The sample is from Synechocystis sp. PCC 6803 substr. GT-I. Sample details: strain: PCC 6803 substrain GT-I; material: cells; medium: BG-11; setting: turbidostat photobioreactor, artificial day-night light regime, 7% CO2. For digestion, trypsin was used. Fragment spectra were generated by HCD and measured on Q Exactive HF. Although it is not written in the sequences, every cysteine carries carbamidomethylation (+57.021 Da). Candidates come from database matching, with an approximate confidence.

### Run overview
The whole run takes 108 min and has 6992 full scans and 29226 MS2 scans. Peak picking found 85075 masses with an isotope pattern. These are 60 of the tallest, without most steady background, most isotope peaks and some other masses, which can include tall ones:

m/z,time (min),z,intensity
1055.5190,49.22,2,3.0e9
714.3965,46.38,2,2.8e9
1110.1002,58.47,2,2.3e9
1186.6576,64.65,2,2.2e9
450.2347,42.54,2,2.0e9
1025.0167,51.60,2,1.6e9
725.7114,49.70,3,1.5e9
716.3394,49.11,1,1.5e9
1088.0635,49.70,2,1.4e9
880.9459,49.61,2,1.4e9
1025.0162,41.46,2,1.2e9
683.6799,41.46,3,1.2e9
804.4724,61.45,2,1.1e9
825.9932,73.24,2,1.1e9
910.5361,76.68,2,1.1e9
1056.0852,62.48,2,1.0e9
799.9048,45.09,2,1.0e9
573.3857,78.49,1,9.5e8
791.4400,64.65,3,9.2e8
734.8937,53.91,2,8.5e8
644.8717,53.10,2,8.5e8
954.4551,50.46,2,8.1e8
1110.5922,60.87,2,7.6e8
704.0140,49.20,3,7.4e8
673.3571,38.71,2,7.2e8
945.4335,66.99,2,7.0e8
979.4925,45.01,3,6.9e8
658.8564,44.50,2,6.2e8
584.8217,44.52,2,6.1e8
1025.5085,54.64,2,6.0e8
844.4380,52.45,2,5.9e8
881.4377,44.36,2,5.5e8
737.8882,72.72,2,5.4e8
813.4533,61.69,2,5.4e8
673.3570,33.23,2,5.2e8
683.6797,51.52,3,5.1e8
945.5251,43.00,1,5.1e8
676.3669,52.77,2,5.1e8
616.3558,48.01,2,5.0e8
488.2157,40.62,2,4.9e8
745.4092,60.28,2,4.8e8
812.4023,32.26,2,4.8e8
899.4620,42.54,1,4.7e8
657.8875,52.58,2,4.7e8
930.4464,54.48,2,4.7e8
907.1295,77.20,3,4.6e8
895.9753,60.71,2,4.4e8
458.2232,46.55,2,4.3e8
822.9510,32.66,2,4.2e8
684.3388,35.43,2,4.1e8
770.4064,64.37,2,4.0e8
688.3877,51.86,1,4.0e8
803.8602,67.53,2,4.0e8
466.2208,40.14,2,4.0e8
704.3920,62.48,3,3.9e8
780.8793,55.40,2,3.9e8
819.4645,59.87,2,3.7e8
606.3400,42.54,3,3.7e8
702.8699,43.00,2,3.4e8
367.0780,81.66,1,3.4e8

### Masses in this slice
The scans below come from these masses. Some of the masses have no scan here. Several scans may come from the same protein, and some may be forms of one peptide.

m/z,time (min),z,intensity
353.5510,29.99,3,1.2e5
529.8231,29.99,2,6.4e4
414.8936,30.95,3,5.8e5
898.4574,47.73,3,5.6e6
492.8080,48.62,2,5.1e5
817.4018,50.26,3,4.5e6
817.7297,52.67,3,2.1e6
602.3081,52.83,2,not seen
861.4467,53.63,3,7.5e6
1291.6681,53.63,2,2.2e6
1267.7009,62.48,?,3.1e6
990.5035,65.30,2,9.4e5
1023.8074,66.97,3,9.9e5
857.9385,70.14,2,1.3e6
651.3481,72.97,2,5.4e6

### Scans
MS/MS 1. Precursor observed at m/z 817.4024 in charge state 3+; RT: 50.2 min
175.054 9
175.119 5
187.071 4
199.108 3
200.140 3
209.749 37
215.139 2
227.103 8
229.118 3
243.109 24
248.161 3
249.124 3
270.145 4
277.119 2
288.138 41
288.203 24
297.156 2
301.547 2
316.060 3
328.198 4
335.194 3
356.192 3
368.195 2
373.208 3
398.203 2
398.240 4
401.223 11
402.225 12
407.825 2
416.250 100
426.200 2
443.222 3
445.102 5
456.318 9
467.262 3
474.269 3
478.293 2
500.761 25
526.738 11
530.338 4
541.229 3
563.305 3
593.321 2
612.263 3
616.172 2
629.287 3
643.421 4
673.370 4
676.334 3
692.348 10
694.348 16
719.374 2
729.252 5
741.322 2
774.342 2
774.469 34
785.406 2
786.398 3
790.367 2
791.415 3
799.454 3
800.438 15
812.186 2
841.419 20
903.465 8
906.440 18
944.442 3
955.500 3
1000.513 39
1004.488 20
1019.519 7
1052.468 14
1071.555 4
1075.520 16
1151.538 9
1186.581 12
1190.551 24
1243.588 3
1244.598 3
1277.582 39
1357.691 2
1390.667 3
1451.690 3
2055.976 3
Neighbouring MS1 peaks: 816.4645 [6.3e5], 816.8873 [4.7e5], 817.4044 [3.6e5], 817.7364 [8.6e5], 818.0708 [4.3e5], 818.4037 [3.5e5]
Annotated peaks:
456.318	y4
673.370	y6 +GC
903.465	y8 +ET
1000.513	y9 +P
500.761	y9^2+
1071.555	y10 +A
1186.581	y11 +D
676.334	b6
790.367	b7 +N
1052.468	b9 +FD
526.738	b9^2+
1151.538	b10 +V
Peptide call: VGDKFENFDVLDAPETGCPVLK (prob. 90%)
Source protein: Slr0001 protein (slr0001, Q55660)

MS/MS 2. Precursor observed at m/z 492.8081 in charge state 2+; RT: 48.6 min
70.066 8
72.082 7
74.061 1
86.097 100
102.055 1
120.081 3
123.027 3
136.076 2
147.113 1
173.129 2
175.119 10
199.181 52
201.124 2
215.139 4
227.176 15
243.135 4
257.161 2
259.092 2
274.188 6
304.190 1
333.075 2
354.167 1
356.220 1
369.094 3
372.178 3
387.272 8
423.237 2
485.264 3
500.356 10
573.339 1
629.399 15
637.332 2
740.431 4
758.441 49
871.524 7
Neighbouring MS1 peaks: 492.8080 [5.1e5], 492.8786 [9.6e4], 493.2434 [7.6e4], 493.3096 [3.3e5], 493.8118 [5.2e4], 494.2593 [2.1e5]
Annotated peaks:
175.119	y1 +R
274.188	y2 +V
387.272	y3 +I
500.356	y4 +L
629.399	y5 +E
758.441	y6 +E
871.524	y7 +L
227.176	b2 +LL
356.220	b3 +E
485.264	b4 +E
257.161	y2-NH3
740.431	y6-H2O
199.181	a2
215.139	int(LE-CO)
243.135	int(LE)
259.092	int(EE)
354.167	int(LEE-H2O)
372.178	int(LEE)
72.082	immonium V
86.097	immonium L/I
102.055	immonium E
Peptide call: LLEELIVR (prob. 99%)
Source protein: Ribonuclease J (rnj, P54123)

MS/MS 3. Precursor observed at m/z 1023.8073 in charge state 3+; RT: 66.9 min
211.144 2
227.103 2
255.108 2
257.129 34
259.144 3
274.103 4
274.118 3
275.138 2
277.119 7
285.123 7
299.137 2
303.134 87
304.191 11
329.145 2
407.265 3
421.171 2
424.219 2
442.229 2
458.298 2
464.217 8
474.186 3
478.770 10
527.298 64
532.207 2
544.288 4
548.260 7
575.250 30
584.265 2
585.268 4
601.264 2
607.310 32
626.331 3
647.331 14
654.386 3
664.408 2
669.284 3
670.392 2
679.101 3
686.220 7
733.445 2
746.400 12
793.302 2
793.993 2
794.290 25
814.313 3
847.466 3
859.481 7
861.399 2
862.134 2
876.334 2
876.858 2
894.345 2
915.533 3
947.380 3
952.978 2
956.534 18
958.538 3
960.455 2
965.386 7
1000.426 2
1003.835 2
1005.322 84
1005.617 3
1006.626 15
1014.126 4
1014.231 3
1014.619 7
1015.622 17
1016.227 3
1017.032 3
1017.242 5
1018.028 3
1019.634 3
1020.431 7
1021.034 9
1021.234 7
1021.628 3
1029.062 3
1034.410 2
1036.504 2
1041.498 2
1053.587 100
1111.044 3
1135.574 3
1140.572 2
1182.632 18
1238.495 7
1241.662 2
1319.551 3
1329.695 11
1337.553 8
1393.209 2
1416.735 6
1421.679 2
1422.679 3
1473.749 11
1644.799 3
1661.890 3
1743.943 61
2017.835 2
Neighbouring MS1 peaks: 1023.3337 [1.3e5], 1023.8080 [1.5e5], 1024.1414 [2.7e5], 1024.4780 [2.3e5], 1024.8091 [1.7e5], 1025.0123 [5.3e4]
Annotated peaks:
548.260	y4
647.331	y5 +V
746.400	y6 +V
859.481	y7 +L
956.534	y8 +P
478.770	y8^2+
1053.587	y9 +P
527.298	y9^2+
1182.632	y10 +E
1329.695	y11 +F
1416.735	y12 +S
1473.749	y13 +G
274.103	b3 +SGE
474.186	b5 +EA
793.302	b8 +N[+0.9840]GF
894.345	b9 +T
965.386	b10 +A
1238.495	b12 +SW
1337.553	b13 +V
876.334	b9-H2O
947.380	b10-H2O
1034.410	b11-H2O
1319.551	b13-H2O
407.265	int(PPLV)
421.171	int(N[+0.9840]GFT)
Peptide call: SGEEAN[+0.9840]GFTASWVMQGSFEPPLVVNCVR (prob. 95%)
Source protein: Slr0001 protein (slr0001, Q55660)

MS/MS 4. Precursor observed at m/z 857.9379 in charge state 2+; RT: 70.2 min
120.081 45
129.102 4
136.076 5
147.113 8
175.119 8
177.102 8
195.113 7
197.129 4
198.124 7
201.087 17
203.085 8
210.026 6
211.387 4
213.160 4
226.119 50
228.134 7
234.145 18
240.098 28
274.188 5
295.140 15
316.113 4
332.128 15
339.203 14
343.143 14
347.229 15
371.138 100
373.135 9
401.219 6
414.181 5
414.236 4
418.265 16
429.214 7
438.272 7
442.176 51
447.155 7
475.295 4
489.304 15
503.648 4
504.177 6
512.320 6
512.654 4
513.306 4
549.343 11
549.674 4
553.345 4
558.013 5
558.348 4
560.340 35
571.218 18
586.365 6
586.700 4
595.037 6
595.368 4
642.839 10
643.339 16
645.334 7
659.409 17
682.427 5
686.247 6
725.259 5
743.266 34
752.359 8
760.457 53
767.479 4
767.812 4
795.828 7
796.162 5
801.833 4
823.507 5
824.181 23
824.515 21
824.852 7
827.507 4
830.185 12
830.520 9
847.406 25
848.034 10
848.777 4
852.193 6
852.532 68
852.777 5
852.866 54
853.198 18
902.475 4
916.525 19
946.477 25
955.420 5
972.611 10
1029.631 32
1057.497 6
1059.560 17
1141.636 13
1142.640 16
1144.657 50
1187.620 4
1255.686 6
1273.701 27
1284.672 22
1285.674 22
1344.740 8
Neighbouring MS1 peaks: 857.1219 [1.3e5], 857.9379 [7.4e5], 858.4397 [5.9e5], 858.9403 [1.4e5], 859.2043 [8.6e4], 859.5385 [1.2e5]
Annotated peaks:
147.113	y1 +K
234.145	y2 +S
347.229	y3 +L
418.265	y4 +A
489.304	y5 +A
560.340	y6 +A
659.409	y7 +V
760.457	y8 +T
972.611	y10 +LV
1029.631	y11 +G
1144.657	y12 +D
1273.701	y13 +E
1344.740	y14 +A
240.098	b2 +[-17.0265]-QQ
371.138	b3 +M
442.176	b4 +A
571.218	b5 +E
686.247	b6 +D
743.266	b7 +G
955.420	b9 +LV
129.102	y1-H2O
1255.686	y13-H2O
725.259	b7-H2O
343.143	a3
414.181	a4
201.087	int(AE)
203.085	int(MA)
213.160	int(LV)
316.113	int(AED)
332.128	int(MAE)
373.135	int(AEDG)
447.155	int(MAED)
Peptide call: [-17.0265]-QQMAEDGLVTVAAALSK (prob. 99%)
Source protein: Ribonuclease J (rnj, P54123)

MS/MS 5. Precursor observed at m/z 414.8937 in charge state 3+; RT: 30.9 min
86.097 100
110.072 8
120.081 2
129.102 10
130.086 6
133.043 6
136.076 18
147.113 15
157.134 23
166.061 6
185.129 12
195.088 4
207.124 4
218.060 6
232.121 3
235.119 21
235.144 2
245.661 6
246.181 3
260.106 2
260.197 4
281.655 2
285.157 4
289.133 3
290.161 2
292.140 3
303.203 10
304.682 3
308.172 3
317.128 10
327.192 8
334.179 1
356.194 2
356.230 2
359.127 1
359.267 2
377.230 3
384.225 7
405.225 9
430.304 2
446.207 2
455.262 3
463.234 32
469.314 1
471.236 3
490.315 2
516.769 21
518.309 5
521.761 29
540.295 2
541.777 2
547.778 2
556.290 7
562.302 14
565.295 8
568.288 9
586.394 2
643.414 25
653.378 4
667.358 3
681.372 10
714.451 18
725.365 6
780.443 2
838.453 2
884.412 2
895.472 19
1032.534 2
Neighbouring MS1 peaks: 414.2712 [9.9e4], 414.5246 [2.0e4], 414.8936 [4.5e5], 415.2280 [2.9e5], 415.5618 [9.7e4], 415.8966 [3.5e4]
Annotated peaks:
147.113	y1 +K
246.181	y2 +V
303.203	y3 +G
463.234	y4 +C
232.121	y4^2+
562.302	y5 +V
281.655	y5^2+
725.365	y6 +Y
838.453	y7 +L
895.472	y8 +G
1032.534	y9 +H
516.769	y9^2+
565.295	y10^2+ +P
405.225	b4
518.309	b5 +L
681.372	b6 +Y
780.443	b7 +V
129.102	y1-H2O
130.086	y1-NH3
446.207	y4-NH3
377.230	a4
490.315	a5
653.378	a6
195.088	int(HG)
207.124	int(PH-CO)
218.060	int(CG)
235.119	int(PH)
260.106	int(VC)
292.140	int(PHG)
308.172	int(HGL)
317.128	int(VCG)
334.179	int(GLY)
471.236	int(HGLY)
568.288	int(PHGLY)
667.358	int(PHGLYV)
86.097	immonium L/I
110.072	immonium H
133.043	immonium C(cam)
136.076	immonium Y
Peptide call: IPHGLYVCGVK (prob. 99%)
Source protein: Slr0001 protein (slr0001, Q55660)

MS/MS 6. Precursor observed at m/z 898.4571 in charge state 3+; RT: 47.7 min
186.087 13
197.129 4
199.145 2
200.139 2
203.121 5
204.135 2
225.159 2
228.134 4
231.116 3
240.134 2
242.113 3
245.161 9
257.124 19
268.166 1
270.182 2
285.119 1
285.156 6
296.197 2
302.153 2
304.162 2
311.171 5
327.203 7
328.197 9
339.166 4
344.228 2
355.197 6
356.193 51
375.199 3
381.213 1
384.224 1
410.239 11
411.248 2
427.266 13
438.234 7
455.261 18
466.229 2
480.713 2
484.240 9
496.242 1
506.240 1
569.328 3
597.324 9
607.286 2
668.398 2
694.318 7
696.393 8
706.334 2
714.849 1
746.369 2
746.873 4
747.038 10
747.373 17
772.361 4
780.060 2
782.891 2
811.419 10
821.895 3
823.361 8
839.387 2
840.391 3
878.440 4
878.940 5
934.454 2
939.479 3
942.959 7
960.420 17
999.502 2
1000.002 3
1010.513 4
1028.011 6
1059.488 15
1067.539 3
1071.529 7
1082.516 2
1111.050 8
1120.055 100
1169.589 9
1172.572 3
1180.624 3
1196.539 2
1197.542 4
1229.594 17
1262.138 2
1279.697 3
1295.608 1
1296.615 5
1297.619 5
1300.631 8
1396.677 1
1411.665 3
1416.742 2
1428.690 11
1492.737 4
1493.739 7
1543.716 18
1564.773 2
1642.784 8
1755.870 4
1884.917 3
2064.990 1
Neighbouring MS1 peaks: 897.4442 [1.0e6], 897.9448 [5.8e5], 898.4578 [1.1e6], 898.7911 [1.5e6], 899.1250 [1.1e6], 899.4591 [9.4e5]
Annotated peaks:
304.162	y2 +ER
375.199	y3 +A
506.240	y4 +M
607.286	y5 +T
694.318	y6 +S
823.361	y7 +E
960.420	y8 +H
480.713	y8^2+
1059.488	y9 +V
1172.572	y10 +I
1229.594	y11 +G
1300.631	y12 +A
1428.690	y13 +Q
714.849	y13^2+
1543.716	y14 +D
772.361	y14^2+
1642.784	y15 +V
821.895	y15^2+
1755.870	y16 +L
878.440	y16^2+
1884.917	y17 +E
942.959	y17^2+
999.502	y18^2+ +I
1028.011	y19^2+ +G
1071.529	y20^2+ +S
1120.055	y21^2+ +P
1169.589	y22^2+ +V
1262.138	y24^2+ +GQ
228.134	b3 +VAG
356.193	b4 +Q
455.261	b5 +V
1411.665	y13-NH3
706.334	y13-NH3^2+
934.454	y17-NH3^2+
1111.050	y21-H2O^2+
339.166	b4-NH3
438.234	b5-NH3
200.139	a3
328.197	a4
427.266	a5
186.087	int(GQ)
197.129	int(VP)
242.113	int(PSG)
257.124	int(AGQ)
270.182	int(GIV)
285.156	int(GQV)
355.197	int(PSGI)
484.240	int(PSGIE)
597.324	int(PSGIEL)
878.940	y16^2+ 13C
1000.002	y18^2+ 13C
Peptide call: VAGQVPSGIELVDQAGIVHESTMAER (prob. 99%)
Source protein: Ribonuclease J (rnj, P54123)
Likely co-fragmented peptide: MVAPVVDEISQQYEGK/2 at m/z 896.94, with y2 204.135, b2 231.116, b3 302.153, y4 496.242, y7 839.387, y10 1196.539, y11 1295.608

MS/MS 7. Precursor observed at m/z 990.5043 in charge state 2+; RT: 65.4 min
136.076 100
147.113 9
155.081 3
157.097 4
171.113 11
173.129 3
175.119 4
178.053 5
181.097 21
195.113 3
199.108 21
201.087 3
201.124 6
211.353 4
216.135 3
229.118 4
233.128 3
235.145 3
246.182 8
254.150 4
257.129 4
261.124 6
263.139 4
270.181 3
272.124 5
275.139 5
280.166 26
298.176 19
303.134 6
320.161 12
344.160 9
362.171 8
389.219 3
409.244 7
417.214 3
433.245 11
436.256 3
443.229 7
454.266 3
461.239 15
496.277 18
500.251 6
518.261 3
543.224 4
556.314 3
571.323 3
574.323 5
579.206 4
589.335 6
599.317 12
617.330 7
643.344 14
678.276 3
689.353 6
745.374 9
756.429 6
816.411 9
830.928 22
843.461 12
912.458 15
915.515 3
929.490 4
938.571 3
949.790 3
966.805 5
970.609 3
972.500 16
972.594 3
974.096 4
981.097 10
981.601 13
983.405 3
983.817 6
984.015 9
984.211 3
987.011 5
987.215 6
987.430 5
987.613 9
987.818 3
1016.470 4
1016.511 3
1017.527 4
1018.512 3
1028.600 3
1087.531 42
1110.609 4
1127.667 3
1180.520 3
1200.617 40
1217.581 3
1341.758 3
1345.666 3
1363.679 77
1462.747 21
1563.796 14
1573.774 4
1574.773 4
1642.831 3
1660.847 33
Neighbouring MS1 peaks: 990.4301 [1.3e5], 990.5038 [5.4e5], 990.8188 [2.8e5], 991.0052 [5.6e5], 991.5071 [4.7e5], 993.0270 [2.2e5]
Annotated peaks:
147.113	y1 +K
246.182	y2 +V
409.244	y3 +Y
496.277	y4 +S
643.344	y5 +F
756.429	y6 +L
843.461	y7 +S
972.500	y8 +E
1087.531	y9 +D
1200.617	y10 +L
1363.679	y11 +Y
1462.747	y12 +V
1563.796	y13 +T
1660.847	y14 +P
830.928	y14^2+
912.458	y15^2+ +Y
157.097	b2 +GV
320.161	b3 +Y
417.214	b4 +P
518.261	b5 +T
617.330	b6 +V
1345.666	y11-H2O
1642.831	y14-H2O
500.251	b5-H2O
599.317	b6-H2O
389.219	a4
589.335	a6
171.113	int(PT-CO)
173.129	int(TV-CO)
181.097	int(PT-H2O)
199.108	int(PT)
201.124	int(TV)
229.118	int(LD)
233.128	int(YP-CO)
235.145	int(VY-CO)
261.124	int(YP)
263.139	int(VY)
280.166	int(PTV-H2O)
298.176	int(PTV)
344.160	int(YPT-H2O)
362.171	int(YPT)
461.239	int(VYPT)
574.323	int(PTVYL)
689.353	int(PTVYLD)
136.076	immonium Y
Peptide call: GVYPTVYLDESLFSYVK (prob. 99%)
Source protein: Slr0468 protein (slr0468, Q55165)

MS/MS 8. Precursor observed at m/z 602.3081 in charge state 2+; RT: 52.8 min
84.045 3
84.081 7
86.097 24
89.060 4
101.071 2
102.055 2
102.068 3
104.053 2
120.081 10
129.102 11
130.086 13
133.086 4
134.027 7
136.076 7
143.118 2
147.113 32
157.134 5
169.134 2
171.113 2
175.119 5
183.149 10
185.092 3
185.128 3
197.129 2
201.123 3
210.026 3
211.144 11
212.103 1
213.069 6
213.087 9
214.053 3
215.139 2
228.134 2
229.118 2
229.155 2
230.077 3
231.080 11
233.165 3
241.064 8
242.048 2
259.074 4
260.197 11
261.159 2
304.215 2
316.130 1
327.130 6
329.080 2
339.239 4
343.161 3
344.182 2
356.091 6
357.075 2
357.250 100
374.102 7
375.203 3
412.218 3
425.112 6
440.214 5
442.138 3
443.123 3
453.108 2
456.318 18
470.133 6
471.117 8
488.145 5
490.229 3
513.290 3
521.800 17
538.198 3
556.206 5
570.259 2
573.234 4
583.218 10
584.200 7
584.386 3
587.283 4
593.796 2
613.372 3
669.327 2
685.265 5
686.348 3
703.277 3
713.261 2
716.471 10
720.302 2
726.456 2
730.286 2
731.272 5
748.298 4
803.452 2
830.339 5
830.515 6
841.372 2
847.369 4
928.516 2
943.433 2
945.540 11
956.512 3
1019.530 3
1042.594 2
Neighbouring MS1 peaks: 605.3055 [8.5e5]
Annotated peaks: -
Peptide call: unidentified

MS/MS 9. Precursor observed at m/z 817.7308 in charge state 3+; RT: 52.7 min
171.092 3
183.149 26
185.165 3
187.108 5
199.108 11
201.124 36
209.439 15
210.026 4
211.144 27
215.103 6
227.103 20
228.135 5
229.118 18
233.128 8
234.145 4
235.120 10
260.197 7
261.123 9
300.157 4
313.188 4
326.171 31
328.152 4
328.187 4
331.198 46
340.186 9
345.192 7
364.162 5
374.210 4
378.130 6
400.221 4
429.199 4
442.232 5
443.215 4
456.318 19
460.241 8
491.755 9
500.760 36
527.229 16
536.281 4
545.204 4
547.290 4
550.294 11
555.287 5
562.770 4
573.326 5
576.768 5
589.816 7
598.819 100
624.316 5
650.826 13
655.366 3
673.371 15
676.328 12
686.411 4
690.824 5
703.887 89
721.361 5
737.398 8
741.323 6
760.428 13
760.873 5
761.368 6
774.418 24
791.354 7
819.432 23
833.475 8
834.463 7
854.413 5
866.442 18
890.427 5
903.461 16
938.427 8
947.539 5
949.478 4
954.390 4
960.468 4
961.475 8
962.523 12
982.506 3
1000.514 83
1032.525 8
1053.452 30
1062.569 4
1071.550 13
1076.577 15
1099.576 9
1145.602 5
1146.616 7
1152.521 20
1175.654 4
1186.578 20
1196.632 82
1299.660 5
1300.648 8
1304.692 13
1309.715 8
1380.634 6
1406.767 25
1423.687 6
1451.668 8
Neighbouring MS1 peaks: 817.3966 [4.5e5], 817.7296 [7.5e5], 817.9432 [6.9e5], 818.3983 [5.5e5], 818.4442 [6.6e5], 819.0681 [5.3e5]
Compared with scan 1, this peptide measures about 0.99 Da heavier. Recurring here: scan 1's b6, y4, y6, y8, y9, y9^2+, y10 and y11. Moved by the same mass, divided by the ion's charge: scan 1's b7 to 791.354, b9 to 1053.452, b9^2+ to 527.229, b10 to 1152.521.
Annotated peaks:
260.197	y2 +LK
456.318	y4 +PV
673.371	y6 +GC
774.418	y7 +T
903.461	y8 +E
1000.514	y9 +P
500.760	y9^2+
1071.550	y10 +A
536.281	y10^2+
1186.578	y11 +D
1299.660	y12 +L
400.221	b4
547.290	b5 +F
676.328	b6 +E
791.354	b7 +N[+0.9840]
938.427	b8 +F
1053.452	b9 +D
527.229	b9^2+
1152.521	b10 +V
576.768	b10^2+
1380.634	b12 +LD
690.824	b12^2+
1451.668	b13 +A
982.506	y9-H2O
491.755	y9-H2O^2+
300.157	int(LDA)
328.152	int(PET)
328.187	int(DVL)
378.130	int(N[+0.9840]FD)
443.215	int(DVLD)
545.204	int(PETGC)
Peptide call: VGDKFEN[+0.9840]FDVLDAPETGCPVLK (prob. 99%)
Source protein: Slr0001 protein (slr0001, Q55660)

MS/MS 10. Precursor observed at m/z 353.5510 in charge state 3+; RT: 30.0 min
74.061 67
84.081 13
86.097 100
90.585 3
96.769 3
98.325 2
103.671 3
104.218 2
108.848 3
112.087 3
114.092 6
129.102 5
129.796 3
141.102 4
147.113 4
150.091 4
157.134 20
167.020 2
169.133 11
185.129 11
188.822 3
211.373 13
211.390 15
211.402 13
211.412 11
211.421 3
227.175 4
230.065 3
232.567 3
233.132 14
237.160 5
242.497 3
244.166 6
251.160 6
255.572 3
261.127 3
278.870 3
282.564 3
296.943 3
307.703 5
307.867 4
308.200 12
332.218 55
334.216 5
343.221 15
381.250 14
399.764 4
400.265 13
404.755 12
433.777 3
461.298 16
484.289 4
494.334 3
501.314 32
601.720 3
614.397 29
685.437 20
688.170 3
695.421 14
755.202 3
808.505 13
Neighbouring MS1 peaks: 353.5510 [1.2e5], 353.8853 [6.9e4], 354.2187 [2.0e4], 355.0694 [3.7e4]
Annotated peaks:
147.113	y1 +K
74.061	y1^2+
244.166	y2 +P
400.265	y3 +R
501.314	y4 +T
251.160	y4^2+
614.397	y5 +L
307.703	y5^2+
685.437	y6 +A
343.221	y6^2+
399.764	y7^2+ +L
261.127	b2 +M[+15.9949]L
129.102	y1-H2O
484.289	y4-NH3
334.216	y6-H2O^2+
381.250	b4-CH4SO
494.334	b5-CH4SO
233.132	a2
332.218	p-CH4SO^3+
157.134	int(LA-CO)
185.129	int(LA)
227.175	int(LL)
84.081	immonium K-NH3
86.097	immonium L/I
112.087	immonium R-NH3
Peptide call: M[+15.9949]LLALTRPK (prob. 99%)
Source protein: Ribonuclease J (rnj, P54123)

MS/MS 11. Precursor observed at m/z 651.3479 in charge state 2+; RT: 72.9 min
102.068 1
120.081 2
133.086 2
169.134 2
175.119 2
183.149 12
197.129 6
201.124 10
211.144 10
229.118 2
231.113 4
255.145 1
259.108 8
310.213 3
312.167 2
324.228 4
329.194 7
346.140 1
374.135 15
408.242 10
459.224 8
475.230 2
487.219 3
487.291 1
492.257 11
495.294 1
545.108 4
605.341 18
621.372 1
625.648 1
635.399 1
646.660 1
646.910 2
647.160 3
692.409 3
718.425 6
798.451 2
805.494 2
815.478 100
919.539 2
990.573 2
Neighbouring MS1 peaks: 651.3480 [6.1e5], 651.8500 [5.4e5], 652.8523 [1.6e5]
Annotated peaks:
175.119	y1 +R
329.194	y3 +GP
492.257	y4 +Y
605.341	y5 +I
718.425	y6 +I
815.478	y7 +P
408.242	y7^2+
259.108	b2 +[-17.0265]-QF
374.135	b3 +D
487.219	b4 +I
255.145	y2-NH3
312.167	y3-NH3
475.230	y4-NH3
798.451	y7-NH3
231.113	a2
346.140	a3
459.224	a4
183.149	int(IP-CO)
201.124	int(DI-CO)
211.144	int(IP)
229.118	int(DI)
324.228	int(IPI)
487.291	int(PIIY)
120.081	immonium F
Peptide call: [-17.0265]-QFDIPIIYGPR (prob. 99%)
Source protein: Ribonuclease J (rnj, P54123)

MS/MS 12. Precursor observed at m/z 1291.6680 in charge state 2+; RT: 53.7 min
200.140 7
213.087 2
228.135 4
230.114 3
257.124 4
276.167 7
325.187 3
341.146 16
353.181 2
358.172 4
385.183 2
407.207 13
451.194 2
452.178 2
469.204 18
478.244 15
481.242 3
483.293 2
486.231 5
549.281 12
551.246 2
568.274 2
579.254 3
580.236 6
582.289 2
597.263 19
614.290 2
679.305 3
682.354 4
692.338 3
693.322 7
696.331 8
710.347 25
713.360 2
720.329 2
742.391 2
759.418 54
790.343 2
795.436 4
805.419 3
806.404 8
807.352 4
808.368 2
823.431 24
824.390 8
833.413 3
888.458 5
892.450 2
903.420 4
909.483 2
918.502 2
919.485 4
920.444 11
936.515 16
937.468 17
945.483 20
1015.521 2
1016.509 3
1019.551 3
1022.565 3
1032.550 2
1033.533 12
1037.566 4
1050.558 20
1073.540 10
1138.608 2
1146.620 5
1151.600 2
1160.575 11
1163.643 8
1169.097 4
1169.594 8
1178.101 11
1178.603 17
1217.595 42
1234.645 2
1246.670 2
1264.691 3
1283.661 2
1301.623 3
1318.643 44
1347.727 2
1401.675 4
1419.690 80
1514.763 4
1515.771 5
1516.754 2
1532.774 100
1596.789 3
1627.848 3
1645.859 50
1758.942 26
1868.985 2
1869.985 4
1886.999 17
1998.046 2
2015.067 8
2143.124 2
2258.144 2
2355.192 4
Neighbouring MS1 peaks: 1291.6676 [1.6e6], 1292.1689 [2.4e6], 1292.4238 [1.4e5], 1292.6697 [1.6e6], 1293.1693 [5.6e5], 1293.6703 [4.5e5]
Annotated peaks:
276.167	y2 +TR
407.207	y3 +M
478.244	y4 +A
549.281	y5 +A
759.418	y7 +PL
888.458	y8 +E
945.483	y9 +G
1073.540	y10 +Q
1160.575	y11 +S
1217.595	y12 +G
1318.643	y13 +T
1419.690	y14 +T
710.347	y14^2+
1532.774	y15 +L
1645.859	y16 +I
823.431	y16^2+
1758.942	y17 +L
1886.999	y18 +Q
2015.067	y19 +Q
2143.124	y20 +Q
2258.144	y21 +D
2355.192	y22 +P
1178.101	y22^2+
1234.645	y23^2+ +L
228.135	b2 +NL
325.187	b3 +P
568.274	b5 +DQ
696.331	b6 +Q
824.390	b7 +Q
937.468	b8 +L
1050.558	b9 +I
1163.643	b10 +L
1264.691	b11 +T
742.391	y7-NH3
1301.623	y13-NH3
1401.675	y14-H2O
1514.763	y15-H2O
1627.848	y16-H2O
1868.985	y18-H2O
1869.985	y18-NH3
1998.046	y19-NH3
1169.097	y22-H2O^2+
1169.594	y22-NH3^2+
551.246	b5-NH3
679.305	b6-NH3
920.444	b8-NH3
1032.550	b9-H2O
1033.533	b9-NH3
1146.620	b10-NH3
1246.670	b11-H2O
1347.727	b12-H2O
200.140	a2
909.483	a8
1022.565	a9
213.087	int(PD)
257.124	int(QQ)
341.146	int(PDQ)
385.183	int(QQQ)
469.204	int(PDQQ)
483.293	int(QQLI)
597.263	int(PDQQQ)
1178.603	y22^2+ 13C
1515.771	y15-H2O 13C
Peptide call: NLPDQQQLILTTGSQGEPLAAMTR (prob. 99%)
Source protein: Ribonuclease J (rnj, P54123)

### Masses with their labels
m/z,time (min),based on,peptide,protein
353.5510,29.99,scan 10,M[+15.9949]LLALTRPK,rnj
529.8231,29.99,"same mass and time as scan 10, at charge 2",M[+15.9949]LLALTRPK,rnj
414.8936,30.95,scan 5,IPHGLYVCGVK,Slr0001 protein (Q55660)
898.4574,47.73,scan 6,VAGQVPSGIELVDQAGIVHESTMAER,rnj
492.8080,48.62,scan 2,LLEELIVR,rnj
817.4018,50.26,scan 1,VGDKFENFDVLDAPETGCPVLK,Slr0001 protein (Q55660)
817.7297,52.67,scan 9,VGDKFEN[+0.9840]FDVLDAPETGCPVLK,Slr0001 protein (Q55660)
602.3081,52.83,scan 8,no label,-
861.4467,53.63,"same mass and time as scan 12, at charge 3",NLPDQQQLILTTGSQGEPLAAMTR,rnj
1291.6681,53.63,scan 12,NLPDQQQLILTTGSQGEPLAAMTR,rnj
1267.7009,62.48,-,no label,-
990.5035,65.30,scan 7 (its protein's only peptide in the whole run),GVYPTVYLDESLFSYVK,Slr0468 protein (Q55165) (rests on one peptide)
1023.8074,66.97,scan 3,SGEEAN[+0.9840]GFTASWVMQGSFEPPLVVNCVR,Slr0001 protein (Q55660)
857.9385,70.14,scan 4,[-17.0265]-QQMAEDGLVTVAAALSK,rnj
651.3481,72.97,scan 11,[-17.0265]-QFDIPIIYGPR,rnj

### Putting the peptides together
- Scans 1, 3, 5 and 9: 3 peptides of Slr0001 protein (slr0001, Q55660). These scans cover residues 14-52 and 90-111 of its 160 residues.
- Scans 2, 4, 6, 10, 11 and 12: 6 peptides of Ribonuclease J (rnj, P54123). These scans cover residues 90-100, 291-314, 380-388, 435-477 and 500-507 of its 640 residues.